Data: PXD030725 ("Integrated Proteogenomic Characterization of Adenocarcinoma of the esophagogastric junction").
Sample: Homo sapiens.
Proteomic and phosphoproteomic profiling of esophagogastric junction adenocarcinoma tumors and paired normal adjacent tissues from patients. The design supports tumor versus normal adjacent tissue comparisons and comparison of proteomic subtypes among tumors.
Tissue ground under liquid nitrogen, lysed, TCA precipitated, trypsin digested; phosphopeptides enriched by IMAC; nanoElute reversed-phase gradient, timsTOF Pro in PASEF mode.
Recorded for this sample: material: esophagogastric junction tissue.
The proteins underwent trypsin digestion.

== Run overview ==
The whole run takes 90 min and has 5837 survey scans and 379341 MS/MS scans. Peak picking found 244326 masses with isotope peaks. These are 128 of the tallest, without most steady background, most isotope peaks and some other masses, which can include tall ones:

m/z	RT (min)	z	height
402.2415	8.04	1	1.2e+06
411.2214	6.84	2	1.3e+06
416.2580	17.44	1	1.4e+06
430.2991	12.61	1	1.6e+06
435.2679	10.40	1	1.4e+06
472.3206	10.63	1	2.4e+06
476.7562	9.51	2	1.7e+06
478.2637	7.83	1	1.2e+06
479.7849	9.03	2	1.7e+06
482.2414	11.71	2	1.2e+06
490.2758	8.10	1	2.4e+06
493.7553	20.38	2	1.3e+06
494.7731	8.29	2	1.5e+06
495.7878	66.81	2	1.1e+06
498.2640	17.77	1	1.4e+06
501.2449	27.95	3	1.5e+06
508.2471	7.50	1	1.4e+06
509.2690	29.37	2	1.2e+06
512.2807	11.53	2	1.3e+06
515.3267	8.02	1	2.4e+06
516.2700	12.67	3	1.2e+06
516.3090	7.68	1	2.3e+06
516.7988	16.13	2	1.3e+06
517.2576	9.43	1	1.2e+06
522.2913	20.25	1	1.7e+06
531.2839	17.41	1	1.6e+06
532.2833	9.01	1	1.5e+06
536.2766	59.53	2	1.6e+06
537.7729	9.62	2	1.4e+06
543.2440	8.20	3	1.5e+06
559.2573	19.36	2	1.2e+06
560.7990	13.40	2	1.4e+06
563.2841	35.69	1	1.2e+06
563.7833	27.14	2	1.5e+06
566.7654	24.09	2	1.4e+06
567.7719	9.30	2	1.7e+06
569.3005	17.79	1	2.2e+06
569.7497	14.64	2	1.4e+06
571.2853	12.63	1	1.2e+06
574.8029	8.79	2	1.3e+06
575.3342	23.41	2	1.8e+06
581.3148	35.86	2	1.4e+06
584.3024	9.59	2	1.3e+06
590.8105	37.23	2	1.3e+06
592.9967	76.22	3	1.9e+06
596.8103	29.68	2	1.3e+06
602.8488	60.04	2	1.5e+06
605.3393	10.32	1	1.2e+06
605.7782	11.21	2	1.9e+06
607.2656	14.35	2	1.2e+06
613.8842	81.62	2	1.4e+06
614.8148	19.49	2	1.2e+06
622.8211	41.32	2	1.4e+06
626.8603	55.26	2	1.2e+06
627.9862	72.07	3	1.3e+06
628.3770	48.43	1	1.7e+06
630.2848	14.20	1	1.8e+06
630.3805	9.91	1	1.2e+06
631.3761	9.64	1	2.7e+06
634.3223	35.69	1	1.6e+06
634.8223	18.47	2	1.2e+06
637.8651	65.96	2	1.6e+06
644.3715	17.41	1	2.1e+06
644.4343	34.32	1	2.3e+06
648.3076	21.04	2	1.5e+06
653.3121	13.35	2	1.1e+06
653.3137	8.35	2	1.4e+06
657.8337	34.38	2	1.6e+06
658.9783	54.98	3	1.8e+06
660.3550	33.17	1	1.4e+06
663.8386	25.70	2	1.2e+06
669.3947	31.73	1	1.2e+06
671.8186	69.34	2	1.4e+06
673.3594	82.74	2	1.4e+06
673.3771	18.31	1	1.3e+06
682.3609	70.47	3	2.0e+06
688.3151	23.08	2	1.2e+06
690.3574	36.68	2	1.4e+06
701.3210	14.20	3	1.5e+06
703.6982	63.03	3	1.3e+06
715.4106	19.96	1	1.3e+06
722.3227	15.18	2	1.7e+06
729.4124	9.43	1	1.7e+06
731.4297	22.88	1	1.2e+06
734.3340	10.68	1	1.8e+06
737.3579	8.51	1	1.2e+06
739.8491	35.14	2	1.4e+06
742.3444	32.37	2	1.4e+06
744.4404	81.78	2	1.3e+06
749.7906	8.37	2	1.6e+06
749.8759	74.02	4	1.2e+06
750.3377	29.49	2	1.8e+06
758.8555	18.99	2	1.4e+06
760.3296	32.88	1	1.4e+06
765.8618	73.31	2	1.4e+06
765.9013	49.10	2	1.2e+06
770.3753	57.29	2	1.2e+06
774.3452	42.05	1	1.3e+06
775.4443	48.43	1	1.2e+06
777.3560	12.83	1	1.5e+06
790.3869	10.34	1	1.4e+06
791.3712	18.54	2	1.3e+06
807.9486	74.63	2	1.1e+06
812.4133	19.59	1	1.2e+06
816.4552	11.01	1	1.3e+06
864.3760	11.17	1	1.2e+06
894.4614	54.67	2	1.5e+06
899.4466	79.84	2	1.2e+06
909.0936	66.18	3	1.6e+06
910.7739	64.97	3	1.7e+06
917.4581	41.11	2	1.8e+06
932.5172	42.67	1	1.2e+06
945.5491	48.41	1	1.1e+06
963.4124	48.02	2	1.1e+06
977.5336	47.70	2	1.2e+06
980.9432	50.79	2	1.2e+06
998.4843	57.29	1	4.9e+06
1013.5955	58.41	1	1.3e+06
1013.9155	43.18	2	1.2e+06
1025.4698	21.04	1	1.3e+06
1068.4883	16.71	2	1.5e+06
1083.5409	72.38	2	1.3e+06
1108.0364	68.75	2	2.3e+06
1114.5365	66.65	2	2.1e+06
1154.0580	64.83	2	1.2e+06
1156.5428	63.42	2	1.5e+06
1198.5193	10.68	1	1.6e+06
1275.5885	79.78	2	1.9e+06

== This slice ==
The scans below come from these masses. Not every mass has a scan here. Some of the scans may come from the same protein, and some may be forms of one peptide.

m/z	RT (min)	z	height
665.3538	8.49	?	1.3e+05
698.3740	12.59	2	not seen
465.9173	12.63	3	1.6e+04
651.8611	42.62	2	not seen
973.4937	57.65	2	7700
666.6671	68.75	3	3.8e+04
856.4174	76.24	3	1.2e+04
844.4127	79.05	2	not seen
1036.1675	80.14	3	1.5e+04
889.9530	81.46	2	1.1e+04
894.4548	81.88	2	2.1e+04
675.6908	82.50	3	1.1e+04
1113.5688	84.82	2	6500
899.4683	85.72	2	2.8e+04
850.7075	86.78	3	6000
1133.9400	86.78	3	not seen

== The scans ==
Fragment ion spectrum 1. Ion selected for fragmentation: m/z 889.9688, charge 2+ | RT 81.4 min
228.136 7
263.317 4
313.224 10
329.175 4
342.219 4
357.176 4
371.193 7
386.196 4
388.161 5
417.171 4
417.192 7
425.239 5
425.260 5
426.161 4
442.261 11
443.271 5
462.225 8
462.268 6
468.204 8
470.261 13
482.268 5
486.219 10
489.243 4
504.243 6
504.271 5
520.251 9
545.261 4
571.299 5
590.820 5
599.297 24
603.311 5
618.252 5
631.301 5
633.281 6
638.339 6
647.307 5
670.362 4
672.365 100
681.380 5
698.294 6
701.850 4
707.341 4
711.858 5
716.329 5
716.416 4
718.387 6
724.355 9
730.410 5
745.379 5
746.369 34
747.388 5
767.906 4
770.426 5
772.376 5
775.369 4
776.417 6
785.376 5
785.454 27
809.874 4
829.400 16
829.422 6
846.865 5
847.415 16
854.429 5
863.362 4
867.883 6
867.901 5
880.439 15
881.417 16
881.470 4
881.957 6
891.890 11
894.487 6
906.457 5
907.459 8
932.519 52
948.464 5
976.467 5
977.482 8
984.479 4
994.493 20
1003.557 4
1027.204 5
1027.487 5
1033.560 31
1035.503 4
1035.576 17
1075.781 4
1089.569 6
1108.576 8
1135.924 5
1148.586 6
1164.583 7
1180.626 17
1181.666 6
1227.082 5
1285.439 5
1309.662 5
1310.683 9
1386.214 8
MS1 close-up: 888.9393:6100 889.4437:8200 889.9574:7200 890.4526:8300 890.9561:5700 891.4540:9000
Sequences that fit:
1) VGAIEEFTFLPLTEGR | 99%
From: Transmembrane and coiled-coil domain-containing protein 4 (TMCO4, Q5TGY1)
Peaks accounted for: 228.136 -> b3, 371.193 -> internal GAIE, 462.225 -> y4, 470.261 -> b5, 590.820 -> y10 2+, 599.297 -> b6, 672.365 -> y6, 746.369 -> b7, 767.906 -> y13-NH3 2+, 776.417 -> y13 2+, 785.454 -> y7, 829.400 -> b8-H2O, 847.415 -> b8, 881.470 -> p-NH3 2+, 932.519 -> y8, 976.467 -> b9-H2O, 994.493 -> b9, 1033.560 -> y9, 1089.569 -> b10-H2O, 1180.626 -> y10, 1309.662 -> y11

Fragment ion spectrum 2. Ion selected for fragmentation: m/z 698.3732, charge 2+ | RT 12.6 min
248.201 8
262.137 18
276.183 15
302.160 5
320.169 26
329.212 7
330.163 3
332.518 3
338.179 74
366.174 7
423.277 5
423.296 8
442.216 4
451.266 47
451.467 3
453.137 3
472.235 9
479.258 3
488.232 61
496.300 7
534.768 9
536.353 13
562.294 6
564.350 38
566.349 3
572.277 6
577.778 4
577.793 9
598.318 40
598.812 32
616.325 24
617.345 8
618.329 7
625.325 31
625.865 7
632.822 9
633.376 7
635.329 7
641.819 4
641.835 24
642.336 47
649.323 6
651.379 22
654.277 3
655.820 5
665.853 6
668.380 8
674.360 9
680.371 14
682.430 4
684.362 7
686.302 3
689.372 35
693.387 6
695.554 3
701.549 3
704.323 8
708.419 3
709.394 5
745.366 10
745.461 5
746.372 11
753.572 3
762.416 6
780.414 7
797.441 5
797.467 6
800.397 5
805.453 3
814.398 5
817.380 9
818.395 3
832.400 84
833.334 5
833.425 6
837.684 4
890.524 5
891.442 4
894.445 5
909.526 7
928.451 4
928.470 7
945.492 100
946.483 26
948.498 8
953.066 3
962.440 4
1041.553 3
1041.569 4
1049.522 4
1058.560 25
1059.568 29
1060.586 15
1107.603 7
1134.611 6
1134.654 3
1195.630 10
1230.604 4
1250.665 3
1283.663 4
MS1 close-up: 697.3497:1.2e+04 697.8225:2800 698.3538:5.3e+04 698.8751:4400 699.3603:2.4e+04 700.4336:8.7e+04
Sequences that fit:
1) LSHLLSEKPEDK | 99%
From: FAST kinase domain-containing protein 4 (TBRG4, Q969Z0)
Peaks accounted for: 262.137 -> y2, 320.169 -> b3-H2O, 330.163 -> internal LSE, 338.179 -> b3, 451.266 -> b4, 488.232 -> y4, 536.353 -> a5, 564.350 -> b5, 598.318 -> y10 2+, 616.325 -> y5, 625.325 -> b11 2+, 632.822 -> y11-H2O 2+, 633.376 -> b6-H2O, 641.835 -> y11 2+, 651.379 -> b6, 689.372 -> p-H2O 2+, 745.366 -> y6, 762.416 -> b7-H2O, 780.414 -> b7, 814.398 -> y7-H2O, 832.400 -> y7, 890.524 -> b8-H2O, 928.470 -> y8-NH3, 945.492 -> y8, 1041.553 -> y9-NH3, 1058.560 -> y9, 1059.568 -> y9 isotope, 1134.611 -> b10, 1195.630 -> y10

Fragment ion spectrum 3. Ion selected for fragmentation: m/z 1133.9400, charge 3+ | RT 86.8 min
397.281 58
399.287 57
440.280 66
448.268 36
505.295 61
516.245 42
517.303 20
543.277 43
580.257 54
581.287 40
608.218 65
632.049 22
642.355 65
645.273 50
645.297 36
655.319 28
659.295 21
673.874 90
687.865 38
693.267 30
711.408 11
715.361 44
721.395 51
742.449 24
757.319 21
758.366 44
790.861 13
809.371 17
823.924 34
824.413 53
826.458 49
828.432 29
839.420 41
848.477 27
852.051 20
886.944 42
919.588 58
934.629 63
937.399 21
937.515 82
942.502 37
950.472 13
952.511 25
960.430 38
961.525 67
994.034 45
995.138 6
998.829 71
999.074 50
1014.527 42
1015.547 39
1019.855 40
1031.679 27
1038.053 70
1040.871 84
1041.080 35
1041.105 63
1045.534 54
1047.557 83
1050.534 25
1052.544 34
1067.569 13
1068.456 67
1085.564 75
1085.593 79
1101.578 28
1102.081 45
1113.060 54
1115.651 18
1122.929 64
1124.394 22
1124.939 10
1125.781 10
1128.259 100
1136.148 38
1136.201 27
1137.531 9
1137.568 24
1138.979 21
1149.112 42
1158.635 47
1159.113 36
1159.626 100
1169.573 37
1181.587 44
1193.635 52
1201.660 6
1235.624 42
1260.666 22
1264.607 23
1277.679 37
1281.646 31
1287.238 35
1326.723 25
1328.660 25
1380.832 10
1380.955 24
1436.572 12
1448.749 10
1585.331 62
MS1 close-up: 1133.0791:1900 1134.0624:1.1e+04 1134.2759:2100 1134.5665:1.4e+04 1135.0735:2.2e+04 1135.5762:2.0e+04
Sequences that fit:
1) GLLIQDAHFHQLLC(+57.02)LLNSQIASVWHGTLSK | 90%
From: FAST kinase domain-containing protein 4 (TBRG4, Q969Z0)
Peaks accounted for: 397.281 -> b4, 505.295 -> y5, 642.355 -> y6, 711.408 -> b7, 823.924 -> b14 2+, 828.432 -> y7, 848.477 -> b8, 994.034 -> b17 2+, 1014.527 -> y9, 1067.569 -> y10-H2O, 1085.564 -> y10, 1101.578 -> b19 2+, 1102.081 -> b19 2+ isotope, 1128.259 -> p-NH3 3+, 1149.112 -> b20-H2O 2+, 1193.635 -> b21 2+, 1260.666 -> b11, 1277.679 -> b23-H2O 2+, 1326.723 -> y12

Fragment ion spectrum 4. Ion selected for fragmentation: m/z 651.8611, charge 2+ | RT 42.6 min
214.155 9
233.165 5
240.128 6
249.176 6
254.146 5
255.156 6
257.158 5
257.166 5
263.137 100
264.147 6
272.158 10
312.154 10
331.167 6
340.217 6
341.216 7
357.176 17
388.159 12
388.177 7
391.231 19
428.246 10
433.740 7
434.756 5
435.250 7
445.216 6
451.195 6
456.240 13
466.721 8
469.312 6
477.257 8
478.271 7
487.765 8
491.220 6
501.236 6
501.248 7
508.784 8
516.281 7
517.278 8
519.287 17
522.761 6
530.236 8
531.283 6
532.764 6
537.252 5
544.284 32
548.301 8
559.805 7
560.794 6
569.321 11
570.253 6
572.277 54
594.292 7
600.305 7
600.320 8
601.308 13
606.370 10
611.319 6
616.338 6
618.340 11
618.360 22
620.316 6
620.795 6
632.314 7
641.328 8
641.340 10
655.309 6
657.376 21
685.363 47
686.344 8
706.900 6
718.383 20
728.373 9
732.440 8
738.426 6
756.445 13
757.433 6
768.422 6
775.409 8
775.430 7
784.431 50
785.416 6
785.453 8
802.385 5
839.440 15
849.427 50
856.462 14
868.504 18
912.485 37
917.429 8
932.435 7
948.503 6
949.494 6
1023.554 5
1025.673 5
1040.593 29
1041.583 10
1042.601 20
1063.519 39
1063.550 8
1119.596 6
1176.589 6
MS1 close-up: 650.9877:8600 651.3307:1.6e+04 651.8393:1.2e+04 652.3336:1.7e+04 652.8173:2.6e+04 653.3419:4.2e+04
Sequences that fit:
1) AISYHLVQKPF | 99%
From: FAST kinase domain-containing protein 4 (TBRG4, Q969Z0)
Peaks accounted for: 254.146 -> b3-H2O, 263.137 -> y2, 272.158 -> b3, 341.216 -> internal LVQ, 388.159 -> internal SYH, 391.231 -> y3, 434.756 -> y7 2+, 469.312 -> internal LVQK, 478.271 -> internal HLVQ, 516.281 -> y8 2+, 519.287 -> y4, 544.284 -> a5, 559.805 -> y9 2+, 569.321 -> b10 2+, 572.277 -> b5, 616.338 -> y10 2+, 618.360 -> y5, 685.363 -> b6, 784.431 -> b7, 868.504 -> y7, 912.485 -> b8, 1023.554 -> b9-NH3, 1040.593 -> b9

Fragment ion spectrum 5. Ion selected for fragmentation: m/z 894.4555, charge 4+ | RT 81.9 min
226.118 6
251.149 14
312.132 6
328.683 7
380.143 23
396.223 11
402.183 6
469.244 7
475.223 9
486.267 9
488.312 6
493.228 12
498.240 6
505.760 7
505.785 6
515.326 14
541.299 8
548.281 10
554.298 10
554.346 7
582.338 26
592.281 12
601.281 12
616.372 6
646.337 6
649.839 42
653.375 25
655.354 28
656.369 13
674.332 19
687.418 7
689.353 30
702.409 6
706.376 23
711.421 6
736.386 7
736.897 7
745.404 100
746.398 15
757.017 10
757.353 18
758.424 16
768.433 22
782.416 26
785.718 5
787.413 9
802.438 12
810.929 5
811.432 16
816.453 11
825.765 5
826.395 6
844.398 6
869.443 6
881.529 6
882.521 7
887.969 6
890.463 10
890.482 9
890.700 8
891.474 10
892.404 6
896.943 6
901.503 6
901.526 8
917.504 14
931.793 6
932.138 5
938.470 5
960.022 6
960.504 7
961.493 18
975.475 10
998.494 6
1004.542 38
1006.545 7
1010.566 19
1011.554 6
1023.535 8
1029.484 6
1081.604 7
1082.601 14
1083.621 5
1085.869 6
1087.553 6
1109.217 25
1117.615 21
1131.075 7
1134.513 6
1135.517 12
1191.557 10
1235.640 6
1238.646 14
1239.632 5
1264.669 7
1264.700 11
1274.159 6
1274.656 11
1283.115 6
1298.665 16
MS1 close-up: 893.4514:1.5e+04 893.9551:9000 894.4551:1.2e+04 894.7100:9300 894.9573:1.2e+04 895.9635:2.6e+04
Sequences that fit:
1) HLAFLAESC(+57.02)ATLSQEQHSQELLAELLTHLER | 99%
From: FAST kinase domain-containing protein 4 (TBRG4, Q969Z0)
Peaks accounted for: 251.149 -> b2, 505.785 -> y8 2+, 541.299 -> y9 2+, 554.298 -> y4, 554.346 -> a5, 582.338 -> b5, 592.281 -> b11-H2O 2+, 601.281 -> b11 2+, 653.375 -> b6, 655.354 -> y5, 768.433 -> y6, 782.416 -> b7, 825.765 -> y21 3+, 869.443 -> b8, 881.529 -> y7, 931.793 -> y24 3+, 998.494 -> y26 3+, 1010.566 -> y8, 1023.535 -> y17 2+, 1029.484 -> b9, 1081.604 -> y9, 1087.553 -> y18 2+, 1131.075 -> y19 2+, 1134.513 -> b20 2+, 1264.669 -> y22-H2O 2+, 1283.115 -> b23 2+

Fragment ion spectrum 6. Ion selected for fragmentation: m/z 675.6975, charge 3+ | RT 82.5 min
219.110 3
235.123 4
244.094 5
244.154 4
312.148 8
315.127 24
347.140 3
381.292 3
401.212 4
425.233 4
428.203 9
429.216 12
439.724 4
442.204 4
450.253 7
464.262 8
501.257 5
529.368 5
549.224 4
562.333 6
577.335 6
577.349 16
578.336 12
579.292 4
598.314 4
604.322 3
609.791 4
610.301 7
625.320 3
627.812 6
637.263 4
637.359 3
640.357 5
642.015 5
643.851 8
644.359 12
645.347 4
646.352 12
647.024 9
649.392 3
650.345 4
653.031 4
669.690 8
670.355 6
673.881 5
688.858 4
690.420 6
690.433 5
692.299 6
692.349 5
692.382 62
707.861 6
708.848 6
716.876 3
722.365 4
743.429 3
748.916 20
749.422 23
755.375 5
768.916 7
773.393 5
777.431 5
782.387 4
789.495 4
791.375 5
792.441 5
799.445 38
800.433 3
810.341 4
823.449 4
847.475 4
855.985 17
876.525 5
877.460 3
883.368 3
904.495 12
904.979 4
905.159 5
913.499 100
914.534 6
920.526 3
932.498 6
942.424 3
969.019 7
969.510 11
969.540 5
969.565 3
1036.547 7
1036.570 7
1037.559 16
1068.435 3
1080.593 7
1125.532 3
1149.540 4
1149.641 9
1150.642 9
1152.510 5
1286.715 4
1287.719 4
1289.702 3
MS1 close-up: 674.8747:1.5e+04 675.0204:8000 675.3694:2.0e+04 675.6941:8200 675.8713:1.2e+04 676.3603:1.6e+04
Sequences that fit:
1) AQDITLPHLC(+57.02)SVLLAFAR | 99%
From: FAST kinase domain-containing protein 4 (TBRG4, Q969Z0)
Peaks accounted for: 219.110 -> internal AF, 244.094 -> internal QD, 315.127 -> b3, 347.140 -> internal C(+57.02)SV, 464.262 -> y4, 577.349 -> y5, 609.791 -> b11-H2O 2+, 610.301 -> b11-NH3 2+, 625.320 -> b6-NH3, 643.851 -> y11 2+, 644.359 -> y11 2+ isotope, 669.690 -> p-H2O 3+, 690.433 -> y6, 692.382 -> y12 2+, 722.365 -> b7-NH3, 748.916 -> y13 2+, 749.422 -> y13 2+ isotope, 789.495 -> y7, 799.445 -> y14 2+, 847.475 -> y15-NH3 2+, 855.985 -> y15 2+, 876.525 -> y8, 904.495 -> y16-H2O 2+, 904.979 -> y16-NH3 2+, 913.499 -> y16 2+, 969.019 -> y17-NH3 2+, 1036.570 -> y9, 1149.641 -> y10, 1150.642 -> y10 isotope, 1286.715 -> y11, 1287.719 -> y11 isotope

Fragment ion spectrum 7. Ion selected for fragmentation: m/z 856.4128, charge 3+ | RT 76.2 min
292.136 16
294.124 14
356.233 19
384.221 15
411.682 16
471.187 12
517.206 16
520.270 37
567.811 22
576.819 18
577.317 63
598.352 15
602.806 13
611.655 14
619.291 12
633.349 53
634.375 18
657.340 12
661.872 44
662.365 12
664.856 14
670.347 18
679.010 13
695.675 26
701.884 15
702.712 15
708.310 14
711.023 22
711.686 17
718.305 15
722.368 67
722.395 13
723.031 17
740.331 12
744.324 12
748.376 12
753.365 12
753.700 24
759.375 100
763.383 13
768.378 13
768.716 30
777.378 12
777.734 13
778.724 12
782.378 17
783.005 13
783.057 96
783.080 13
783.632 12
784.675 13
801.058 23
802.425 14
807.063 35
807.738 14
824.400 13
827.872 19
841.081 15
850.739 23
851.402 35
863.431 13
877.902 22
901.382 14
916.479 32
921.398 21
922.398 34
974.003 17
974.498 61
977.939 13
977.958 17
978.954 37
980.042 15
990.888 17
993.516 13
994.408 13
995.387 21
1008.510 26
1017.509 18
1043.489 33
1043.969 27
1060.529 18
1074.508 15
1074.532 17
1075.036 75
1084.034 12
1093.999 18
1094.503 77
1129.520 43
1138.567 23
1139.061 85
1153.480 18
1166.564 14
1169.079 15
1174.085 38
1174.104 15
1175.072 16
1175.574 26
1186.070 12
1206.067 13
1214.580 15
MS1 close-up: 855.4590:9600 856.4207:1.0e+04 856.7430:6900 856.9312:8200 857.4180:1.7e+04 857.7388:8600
Sequences that fit:
1) ATRPEELLELLGGSHDLDSNQAAM | 70%
From: FAST kinase domain-containing protein 4 (TBRG4, Q969Z0), if the peptide is right
Peaks accounted for: 292.136 -> y3, 517.206 -> y5-NH3, 520.270 -> b9 2+, 567.811 -> b10-H2O 2+, 576.819 -> b10 2+, 633.349 -> b11 2+, 661.872 -> b12 2+, 708.310 -> y14 2+, 802.425 -> b15 2+, 850.739 -> p-NH3 3+, 916.479 -> b17 2+, 974.003 -> b18 2+, 1008.510 -> b19-H2O 2+, 1017.509 -> b19 2+, 1074.532 -> b20 2+, 1138.567 -> b21 2+, 1174.085 -> b22 2+

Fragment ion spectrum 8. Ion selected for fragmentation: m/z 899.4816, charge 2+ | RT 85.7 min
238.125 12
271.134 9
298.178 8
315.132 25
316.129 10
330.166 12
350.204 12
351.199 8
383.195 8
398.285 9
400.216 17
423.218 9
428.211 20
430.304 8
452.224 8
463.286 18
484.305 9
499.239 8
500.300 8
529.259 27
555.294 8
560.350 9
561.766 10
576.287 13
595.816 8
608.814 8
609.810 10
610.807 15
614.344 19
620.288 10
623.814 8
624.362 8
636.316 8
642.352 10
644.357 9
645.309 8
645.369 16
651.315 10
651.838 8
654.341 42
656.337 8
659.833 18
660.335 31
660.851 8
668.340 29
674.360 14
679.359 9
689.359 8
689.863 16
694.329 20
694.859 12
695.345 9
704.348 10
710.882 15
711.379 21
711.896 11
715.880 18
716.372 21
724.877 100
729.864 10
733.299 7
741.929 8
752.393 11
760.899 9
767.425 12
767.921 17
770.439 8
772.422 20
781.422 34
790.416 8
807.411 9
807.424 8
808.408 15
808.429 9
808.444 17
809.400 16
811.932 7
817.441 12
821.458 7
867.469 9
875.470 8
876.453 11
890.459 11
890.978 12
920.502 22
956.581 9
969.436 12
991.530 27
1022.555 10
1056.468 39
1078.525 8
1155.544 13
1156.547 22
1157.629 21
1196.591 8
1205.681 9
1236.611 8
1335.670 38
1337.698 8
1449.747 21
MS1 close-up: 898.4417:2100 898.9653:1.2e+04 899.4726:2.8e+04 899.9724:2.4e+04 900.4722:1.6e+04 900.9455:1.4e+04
Sequences that fit:
1) AQDITLPHLC(+57.02)SVLLAF | 99%
From: FAST kinase domain-containing protein 4 (TBRG4, Q969Z0)
Peaks accounted for: 315.132 -> b3, 330.166 -> internal DIT, 350.204 -> y3, 400.216 -> a4, 428.211 -> b4, 463.286 -> y4, 529.259 -> b5, 609.810 -> b11-H2O 2+, 642.352 -> b6, 659.833 -> b12-NH3 2+, 668.340 -> b12 2+, 694.329 -> internal PHLC(+57.02)SV, 715.880 -> b13-H2O 2+, 716.372 -> b13-NH3 2+, 724.877 -> b13 2+, 772.422 -> b14-H2O 2+, 781.422 -> b14 2+, 808.429 -> b15-NH3 2+, 876.453 -> b8, 890.459 -> p-H2O 2+, 890.978 -> p-NH3 2+, 1236.611 -> b11, 1335.670 -> b12

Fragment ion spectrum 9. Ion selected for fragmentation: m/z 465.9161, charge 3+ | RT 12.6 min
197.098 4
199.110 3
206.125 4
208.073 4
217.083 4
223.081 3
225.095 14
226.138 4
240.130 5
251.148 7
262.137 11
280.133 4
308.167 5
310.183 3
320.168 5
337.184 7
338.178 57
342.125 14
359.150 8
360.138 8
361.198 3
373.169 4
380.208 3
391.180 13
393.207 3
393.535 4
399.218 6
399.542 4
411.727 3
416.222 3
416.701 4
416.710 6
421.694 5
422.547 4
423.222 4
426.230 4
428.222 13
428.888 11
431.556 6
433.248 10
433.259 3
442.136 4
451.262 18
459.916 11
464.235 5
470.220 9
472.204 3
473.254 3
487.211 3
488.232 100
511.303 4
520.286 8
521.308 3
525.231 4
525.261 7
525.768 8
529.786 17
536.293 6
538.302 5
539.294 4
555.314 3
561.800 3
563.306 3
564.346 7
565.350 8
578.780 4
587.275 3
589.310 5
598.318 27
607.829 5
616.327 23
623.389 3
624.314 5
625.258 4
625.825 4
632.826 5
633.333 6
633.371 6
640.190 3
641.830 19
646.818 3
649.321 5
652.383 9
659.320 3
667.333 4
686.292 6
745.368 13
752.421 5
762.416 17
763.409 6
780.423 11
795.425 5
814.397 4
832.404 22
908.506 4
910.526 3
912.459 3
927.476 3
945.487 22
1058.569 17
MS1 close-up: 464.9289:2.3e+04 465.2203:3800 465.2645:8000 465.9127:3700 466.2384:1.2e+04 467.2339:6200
Same neutral mass as scan 2, in a different charge state and at about the same time. Shared peaks include that scan's y4, y5, y6, y7, y8, y9, y10 2+ and y11 2+.
Sequences that fit:
1) LSHLLSEKPEDK | 99%
From: FAST kinase domain-containing protein 4 (TBRG4, Q969Z0)
Peaks accounted for: 217.083 -> internal SE, 225.095 -> internal SH, 226.138 -> b4 2+, 251.148 -> internal HL, 262.137 -> y2, 310.183 -> a3, 320.168 -> b3-H2O, 338.178 -> b3, 342.125 -> internal PED, 373.169 -> y3-H2O, 391.180 -> y3, 416.710 -> y7 2+, 428.222 -> y11 3+, 433.259 -> b4-H2O, 451.262 -> b4, 459.916 -> p-H2O 3+, 464.235 -> y8-H2O 2+, 470.220 -> y4-H2O, 473.254 -> y8 2+, 488.232 -> y4, 529.786 -> y9 2+, 564.346 -> b5, 589.310 -> y10-H2O 2+, 598.318 -> y10 2+, 616.327 -> y5, 632.826 -> y11-H2O 2+, 633.333 -> y11-H2O 2+ isotope, 633.371 -> b6-H2O, 641.830 -> y11 2+, 745.368 -> y6, 752.421 -> a7, 762.416 -> b7-H2O, 780.423 -> b7, 814.397 -> y7-H2O, 832.404 -> y7, 908.506 -> b8, 927.476 -> y8-H2O, 945.487 -> y8, 1058.569 -> y9

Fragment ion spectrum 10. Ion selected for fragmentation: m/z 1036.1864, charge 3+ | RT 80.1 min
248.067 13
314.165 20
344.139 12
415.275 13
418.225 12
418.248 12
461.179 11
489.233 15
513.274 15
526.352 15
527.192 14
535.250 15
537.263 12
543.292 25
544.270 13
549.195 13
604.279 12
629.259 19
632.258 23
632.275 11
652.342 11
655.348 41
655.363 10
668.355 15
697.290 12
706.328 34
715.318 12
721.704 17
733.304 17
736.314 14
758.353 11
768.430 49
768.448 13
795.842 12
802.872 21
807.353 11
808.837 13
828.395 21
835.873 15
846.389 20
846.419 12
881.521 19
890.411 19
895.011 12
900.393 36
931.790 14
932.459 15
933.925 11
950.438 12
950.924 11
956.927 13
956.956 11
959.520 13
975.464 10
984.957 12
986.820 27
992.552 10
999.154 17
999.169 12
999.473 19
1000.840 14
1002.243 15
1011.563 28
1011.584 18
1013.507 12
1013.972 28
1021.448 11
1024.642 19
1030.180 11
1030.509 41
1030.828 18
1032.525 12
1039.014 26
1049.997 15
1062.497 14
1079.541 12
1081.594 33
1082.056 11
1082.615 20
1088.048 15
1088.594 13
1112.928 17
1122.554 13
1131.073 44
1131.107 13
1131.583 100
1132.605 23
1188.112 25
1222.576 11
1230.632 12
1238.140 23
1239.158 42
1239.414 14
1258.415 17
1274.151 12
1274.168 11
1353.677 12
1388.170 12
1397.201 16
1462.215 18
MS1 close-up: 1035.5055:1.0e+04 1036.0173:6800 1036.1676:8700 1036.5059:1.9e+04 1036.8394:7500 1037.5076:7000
Against scan 5, the neutral mass is about 468.26 Da lighter. Recurring here: scan 5's y5, y6, y7, y9, y19 2+ and y24 3+. Moved by the same mass, divided by the ion's charge: scan 5's b20 2+ to 900.393 (b16 2+ here).
Sequences that fit:
1) LAESC(+57.02)ATLSQEQHSQELLAELLTHLER | 90%
From: FAST kinase domain-containing protein 4 (TBRG4, Q969Z0)
Peaks accounted for: 632.275 -> b6, 655.348 -> y5, 715.318 -> b7-H2O, 768.430 -> y6, 828.395 -> b8-H2O, 835.873 -> b15 2+, 846.389 -> b8, 881.521 -> y7, 900.393 -> b16 2+, 931.790 -> y24 3+, 956.927 -> b17 2+, 992.552 -> y8-H2O, 1030.180 -> p-H2O 3+, 1030.509 -> p-NH3 3+, 1081.594 -> y9, 1122.554 -> y19-NH3 2+, 1131.073 -> y19 2+, 1131.583 -> y19 2+ isotope, 1238.140 -> y21 2+, 1353.677 -> y23 2+, 1388.170 -> y24-H2O 2+, 1397.201 -> y24 2+

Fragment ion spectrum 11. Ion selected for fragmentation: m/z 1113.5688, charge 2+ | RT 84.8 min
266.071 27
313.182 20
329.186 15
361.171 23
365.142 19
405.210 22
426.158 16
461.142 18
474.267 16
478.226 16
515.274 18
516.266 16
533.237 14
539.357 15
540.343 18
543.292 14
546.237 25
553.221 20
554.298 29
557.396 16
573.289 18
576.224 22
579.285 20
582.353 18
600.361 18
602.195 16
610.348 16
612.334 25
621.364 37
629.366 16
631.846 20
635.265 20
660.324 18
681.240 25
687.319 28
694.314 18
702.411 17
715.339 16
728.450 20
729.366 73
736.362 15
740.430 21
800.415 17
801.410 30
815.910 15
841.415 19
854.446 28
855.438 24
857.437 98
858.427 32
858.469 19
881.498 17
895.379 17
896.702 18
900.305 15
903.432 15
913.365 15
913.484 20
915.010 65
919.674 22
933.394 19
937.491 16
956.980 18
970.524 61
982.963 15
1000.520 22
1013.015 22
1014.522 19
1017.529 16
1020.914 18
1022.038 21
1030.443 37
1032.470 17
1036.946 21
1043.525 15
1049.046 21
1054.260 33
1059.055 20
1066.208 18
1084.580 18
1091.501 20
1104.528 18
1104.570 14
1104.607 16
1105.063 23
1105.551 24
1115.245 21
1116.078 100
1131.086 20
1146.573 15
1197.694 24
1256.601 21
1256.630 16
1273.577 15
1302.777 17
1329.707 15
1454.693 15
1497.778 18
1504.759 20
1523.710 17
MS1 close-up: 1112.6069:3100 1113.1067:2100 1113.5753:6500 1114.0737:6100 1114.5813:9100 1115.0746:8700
Sequences that fit:
1) DC(+57.02)QGIIEDVILLGAPVEGEAK | 90%
From: Transmembrane and coiled-coil domain-containing protein 4 (TMCO4, Q5TGY1)
Peaks accounted for: 329.186 -> y3-H2O, 461.142 -> b4, 687.319 -> b6, 729.366 -> y7, 800.415 -> y8, 857.437 -> y9, 913.365 -> b8-H2O, 970.524 -> y10, 1030.443 -> b9, 1104.570 -> p-H2O 2+, 1105.063 -> p-NH3 2+, 1256.630 -> b11, 1497.778 -> b14

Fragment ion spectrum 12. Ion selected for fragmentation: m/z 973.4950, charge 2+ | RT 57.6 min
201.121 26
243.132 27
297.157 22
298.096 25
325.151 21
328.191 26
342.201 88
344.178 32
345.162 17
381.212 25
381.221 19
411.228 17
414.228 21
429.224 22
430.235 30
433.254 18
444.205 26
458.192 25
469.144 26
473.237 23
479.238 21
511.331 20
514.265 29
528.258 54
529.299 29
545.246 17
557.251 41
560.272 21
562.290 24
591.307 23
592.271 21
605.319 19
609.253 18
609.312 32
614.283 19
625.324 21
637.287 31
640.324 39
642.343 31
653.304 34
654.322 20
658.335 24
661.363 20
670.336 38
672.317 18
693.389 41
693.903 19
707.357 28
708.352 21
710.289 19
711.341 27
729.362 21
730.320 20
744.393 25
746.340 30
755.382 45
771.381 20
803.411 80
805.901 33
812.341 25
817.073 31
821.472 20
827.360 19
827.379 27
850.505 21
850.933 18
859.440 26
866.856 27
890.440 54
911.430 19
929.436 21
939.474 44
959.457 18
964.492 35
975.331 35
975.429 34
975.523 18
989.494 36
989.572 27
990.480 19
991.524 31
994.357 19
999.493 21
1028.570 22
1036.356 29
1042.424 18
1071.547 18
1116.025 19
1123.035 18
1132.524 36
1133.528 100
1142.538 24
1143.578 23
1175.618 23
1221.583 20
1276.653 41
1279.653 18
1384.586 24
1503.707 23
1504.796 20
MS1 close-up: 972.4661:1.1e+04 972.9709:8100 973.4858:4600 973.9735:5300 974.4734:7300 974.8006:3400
Sequences that fit:
1) VENVDLTSVVSGHLDYAK | 90%
From: Transmembrane and coiled-coil domain-containing protein 4 (TMCO4, Q5TGY1)
Peaks accounted for: 201.121 -> a2, 325.151 -> b3-H2O, 381.212 -> y3, 557.251 -> b5, 591.307 -> y5-H2O, 642.343 -> a6, 653.304 -> b6-NH3, 670.336 -> b6, 729.362 -> y6-NH3, 771.381 -> b7, 803.411 -> y7, 850.933 -> y16-NH3 2+, 859.440 -> y16 2+, 890.440 -> y8, 939.474 -> b9-H2O, 964.492 -> p-H2O 2+, 989.494 -> y9, 1071.547 -> y10-NH3, 1143.578 -> b11, 1175.618 -> y11, 1276.653 -> y12

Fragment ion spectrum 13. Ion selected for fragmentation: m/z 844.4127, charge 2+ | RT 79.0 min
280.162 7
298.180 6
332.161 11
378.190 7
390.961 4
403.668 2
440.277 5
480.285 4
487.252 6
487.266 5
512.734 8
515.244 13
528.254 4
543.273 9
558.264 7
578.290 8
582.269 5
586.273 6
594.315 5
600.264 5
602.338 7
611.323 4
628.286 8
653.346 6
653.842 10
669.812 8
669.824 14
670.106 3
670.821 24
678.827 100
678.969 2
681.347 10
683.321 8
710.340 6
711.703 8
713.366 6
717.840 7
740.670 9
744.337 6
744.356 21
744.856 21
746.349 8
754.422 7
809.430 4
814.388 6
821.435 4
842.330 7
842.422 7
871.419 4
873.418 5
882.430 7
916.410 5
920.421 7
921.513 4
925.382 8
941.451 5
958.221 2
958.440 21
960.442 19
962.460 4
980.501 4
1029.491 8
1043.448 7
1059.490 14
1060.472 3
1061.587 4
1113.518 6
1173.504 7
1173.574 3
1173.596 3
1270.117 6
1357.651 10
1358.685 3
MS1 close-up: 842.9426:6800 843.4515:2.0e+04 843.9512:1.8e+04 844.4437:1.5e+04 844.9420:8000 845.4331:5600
Sequences that fit:
1) SLMPSLTSGEVAHC(+57.02)AK | 99%
From: FAST kinase domain-containing protein 4 (TBRG4, Q969Z0)
Peaks accounted for: 332.161 -> b3, 515.244 -> y4, 543.273 -> internal PSLTSG, 586.273 -> y5, 611.323 -> b6-H2O, 669.824 -> y13-H2O 2+, 678.827 -> y13 2+, 744.356 -> y14 2+, 744.856 -> y14 2+ isotope, 814.388 -> y7, 871.419 -> y8, 958.440 -> y9, 1059.490 -> y10, 1173.574 -> b12

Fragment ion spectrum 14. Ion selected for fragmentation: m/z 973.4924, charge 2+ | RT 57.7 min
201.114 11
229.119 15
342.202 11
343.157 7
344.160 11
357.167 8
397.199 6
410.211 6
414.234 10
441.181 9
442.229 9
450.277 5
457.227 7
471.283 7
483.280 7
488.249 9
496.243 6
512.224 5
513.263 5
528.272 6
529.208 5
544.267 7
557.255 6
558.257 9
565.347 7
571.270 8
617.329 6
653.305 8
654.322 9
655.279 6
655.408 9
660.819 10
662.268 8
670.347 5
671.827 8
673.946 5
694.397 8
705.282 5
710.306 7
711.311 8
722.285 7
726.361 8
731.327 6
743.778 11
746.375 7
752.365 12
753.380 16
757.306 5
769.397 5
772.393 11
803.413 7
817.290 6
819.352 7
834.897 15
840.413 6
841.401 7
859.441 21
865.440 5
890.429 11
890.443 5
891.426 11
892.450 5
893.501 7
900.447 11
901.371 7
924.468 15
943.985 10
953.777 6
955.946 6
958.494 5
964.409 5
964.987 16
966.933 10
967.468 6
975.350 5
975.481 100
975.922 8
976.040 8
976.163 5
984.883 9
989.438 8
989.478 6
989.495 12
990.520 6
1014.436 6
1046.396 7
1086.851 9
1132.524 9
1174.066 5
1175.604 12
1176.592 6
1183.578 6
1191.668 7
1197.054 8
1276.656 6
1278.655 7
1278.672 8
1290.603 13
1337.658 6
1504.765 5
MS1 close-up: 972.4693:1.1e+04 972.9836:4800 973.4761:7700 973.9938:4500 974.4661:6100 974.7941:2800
Same precursor as scan 12 and at about the same time. The peaks in common include that scan's b5, b6, y7, y8, y9, y11, y12 and y16 2+.
Sequences that fit:
1) VENVDLTSVVSGHLDYAK | 99%
From: Transmembrane and coiled-coil domain-containing protein 4 (TMCO4, Q5TGY1)
Peaks accounted for: 229.119 -> b2, 343.157 -> b3, 414.234 -> a4, 442.229 -> b4, 496.243 -> y4, 557.255 -> b5, 653.305 -> b6-NH3, 660.819 -> b13-NH3 2+, 670.347 -> b6, 746.375 -> y6, 753.380 -> b7-H2O, 803.413 -> y7, 840.413 -> b8-H2O, 841.401 -> b8-NH3, 859.441 -> y16 2+, 890.443 -> y8, 891.426 -> b17-H2O 2+, 900.447 -> b17 2+, 964.987 -> p-NH3 2+, 989.495 -> y9, 1175.604 -> y11, 1183.578 -> b12-NH3, 1276.656 -> y12, 1337.658 -> b13, 1504.765 -> y14

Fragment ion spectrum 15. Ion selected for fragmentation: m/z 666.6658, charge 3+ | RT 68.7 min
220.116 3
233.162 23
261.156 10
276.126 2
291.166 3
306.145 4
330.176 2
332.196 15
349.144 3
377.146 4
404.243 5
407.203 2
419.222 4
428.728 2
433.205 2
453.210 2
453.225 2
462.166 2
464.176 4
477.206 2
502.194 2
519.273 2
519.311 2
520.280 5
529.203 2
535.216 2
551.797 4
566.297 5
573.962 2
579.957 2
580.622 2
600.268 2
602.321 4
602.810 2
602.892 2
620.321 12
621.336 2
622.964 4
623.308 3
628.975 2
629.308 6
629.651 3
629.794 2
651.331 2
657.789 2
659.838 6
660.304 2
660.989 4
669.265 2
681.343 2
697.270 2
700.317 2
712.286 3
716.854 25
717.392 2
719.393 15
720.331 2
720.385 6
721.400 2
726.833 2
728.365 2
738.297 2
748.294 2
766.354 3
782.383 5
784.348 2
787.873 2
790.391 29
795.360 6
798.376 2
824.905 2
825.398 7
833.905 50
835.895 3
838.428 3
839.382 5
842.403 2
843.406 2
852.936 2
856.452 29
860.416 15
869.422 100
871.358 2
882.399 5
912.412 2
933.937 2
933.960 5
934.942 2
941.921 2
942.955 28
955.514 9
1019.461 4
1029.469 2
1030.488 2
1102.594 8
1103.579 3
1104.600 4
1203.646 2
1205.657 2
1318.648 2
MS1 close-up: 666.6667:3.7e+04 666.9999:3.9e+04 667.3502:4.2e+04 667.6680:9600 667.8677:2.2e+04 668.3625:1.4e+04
Sequences that fit: unknown

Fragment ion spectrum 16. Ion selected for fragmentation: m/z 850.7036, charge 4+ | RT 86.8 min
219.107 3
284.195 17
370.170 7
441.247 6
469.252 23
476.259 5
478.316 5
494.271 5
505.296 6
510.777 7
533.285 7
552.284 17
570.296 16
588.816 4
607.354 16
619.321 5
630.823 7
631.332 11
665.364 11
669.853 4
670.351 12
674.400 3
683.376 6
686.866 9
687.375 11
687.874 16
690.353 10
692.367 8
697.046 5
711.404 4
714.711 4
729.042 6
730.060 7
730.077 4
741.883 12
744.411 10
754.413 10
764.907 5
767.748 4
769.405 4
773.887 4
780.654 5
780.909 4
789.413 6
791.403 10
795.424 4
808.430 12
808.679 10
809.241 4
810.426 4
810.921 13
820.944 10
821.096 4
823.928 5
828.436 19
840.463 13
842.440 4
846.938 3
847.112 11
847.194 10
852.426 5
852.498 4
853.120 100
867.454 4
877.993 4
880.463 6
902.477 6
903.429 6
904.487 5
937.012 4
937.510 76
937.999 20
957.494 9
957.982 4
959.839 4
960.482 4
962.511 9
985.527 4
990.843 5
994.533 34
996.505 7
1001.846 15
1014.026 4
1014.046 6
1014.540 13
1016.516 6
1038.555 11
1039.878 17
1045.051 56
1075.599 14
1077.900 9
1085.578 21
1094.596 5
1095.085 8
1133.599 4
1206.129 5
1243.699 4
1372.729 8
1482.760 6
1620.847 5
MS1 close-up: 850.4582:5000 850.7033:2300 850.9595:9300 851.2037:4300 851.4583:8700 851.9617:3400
The same neutral mass as scan 3, at another charge and at about the same time. Shared peaks include scan 3's b7, b14 2+, y5, y7, y9 and y10.
Sequences that fit:
1) GLLIQDAHFHQLLC(+57.02)LLNSQIASVWHGTLSK | 90%
From: FAST kinase domain-containing protein 4 (TBRG4, Q969Z0)
Peaks accounted for: 284.195 -> b3, 505.296 -> y5, 630.823 -> b11 2+, 687.375 -> b12 2+, 687.874 -> b12 2+ isotope, 711.404 -> b7, 810.426 -> y7-H2O, 820.944 -> y15 2+, 823.928 -> b14 2+, 828.436 -> y7, 880.463 -> b15 2+, 937.012 -> b16 2+, 957.494 -> y17 2+, 985.527 -> b17-NH3 2+, 1001.846 -> y26 3+, 1014.046 -> y18 2+, 1014.540 -> y9, 1085.578 -> y10

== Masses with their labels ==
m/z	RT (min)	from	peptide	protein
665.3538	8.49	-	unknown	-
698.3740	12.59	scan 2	LSHLLSEKPEDK	TBRG4
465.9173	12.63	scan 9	LSHLLSEKPEDK	TBRG4
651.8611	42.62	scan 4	AISYHLVQKPF	TBRG4
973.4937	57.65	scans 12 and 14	VENVDLTSVVSGHLDYAK	TMCO4
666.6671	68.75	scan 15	unknown	-
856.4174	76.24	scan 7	ATRPEELLELLGGSHDLDSNQAAM (uncertain)	TBRG4, if the peptide is right
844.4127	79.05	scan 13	SLMPSLTSGEVAHC(+57.02)AK	TBRG4
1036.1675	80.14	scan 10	LAESC(+57.02)ATLSQEQHSQELLAELLTHLER	TBRG4
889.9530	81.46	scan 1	VGAIEEFTFLPLTEGR	TMCO4
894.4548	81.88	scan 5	HLAFLAESC(+57.02)ATLSQEQHSQELLAELLTHLER	TBRG4
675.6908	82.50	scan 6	AQDITLPHLC(+57.02)SVLLAFAR	TBRG4
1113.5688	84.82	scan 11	DC(+57.02)QGIIEDVILLGAPVEGEAK	TMCO4
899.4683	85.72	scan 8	AQDITLPHLC(+57.02)SVLLAF	TBRG4
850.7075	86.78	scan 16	GLLIQDAHFHQLLC(+57.02)LLNSQIASVWHGTLSK	TBRG4
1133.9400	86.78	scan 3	GLLIQDAHFHQLLC(+57.02)LLNSQIASVWHGTLSK	TBRG4

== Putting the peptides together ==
- Scans 1, 11, 12 and 14: 3 peptides of Transmembrane and coiled-coil domain-containing protein 4 (TMCO4, Q5TGY1). These scans cover residues 260-275, 422-442 and 492-509 of its 634 residues.
- Scans 2, 3, 4, 5, 6, 8, 9, 10, 13 and 16: 8 peptides of FAST kinase domain-containing protein 4 (TBRG4, Q969Z0). These scans cover residues 107-148, 183-213, 278-288, 322-337 and 361-378 of its 631 residues. Scan 7 may belong here too.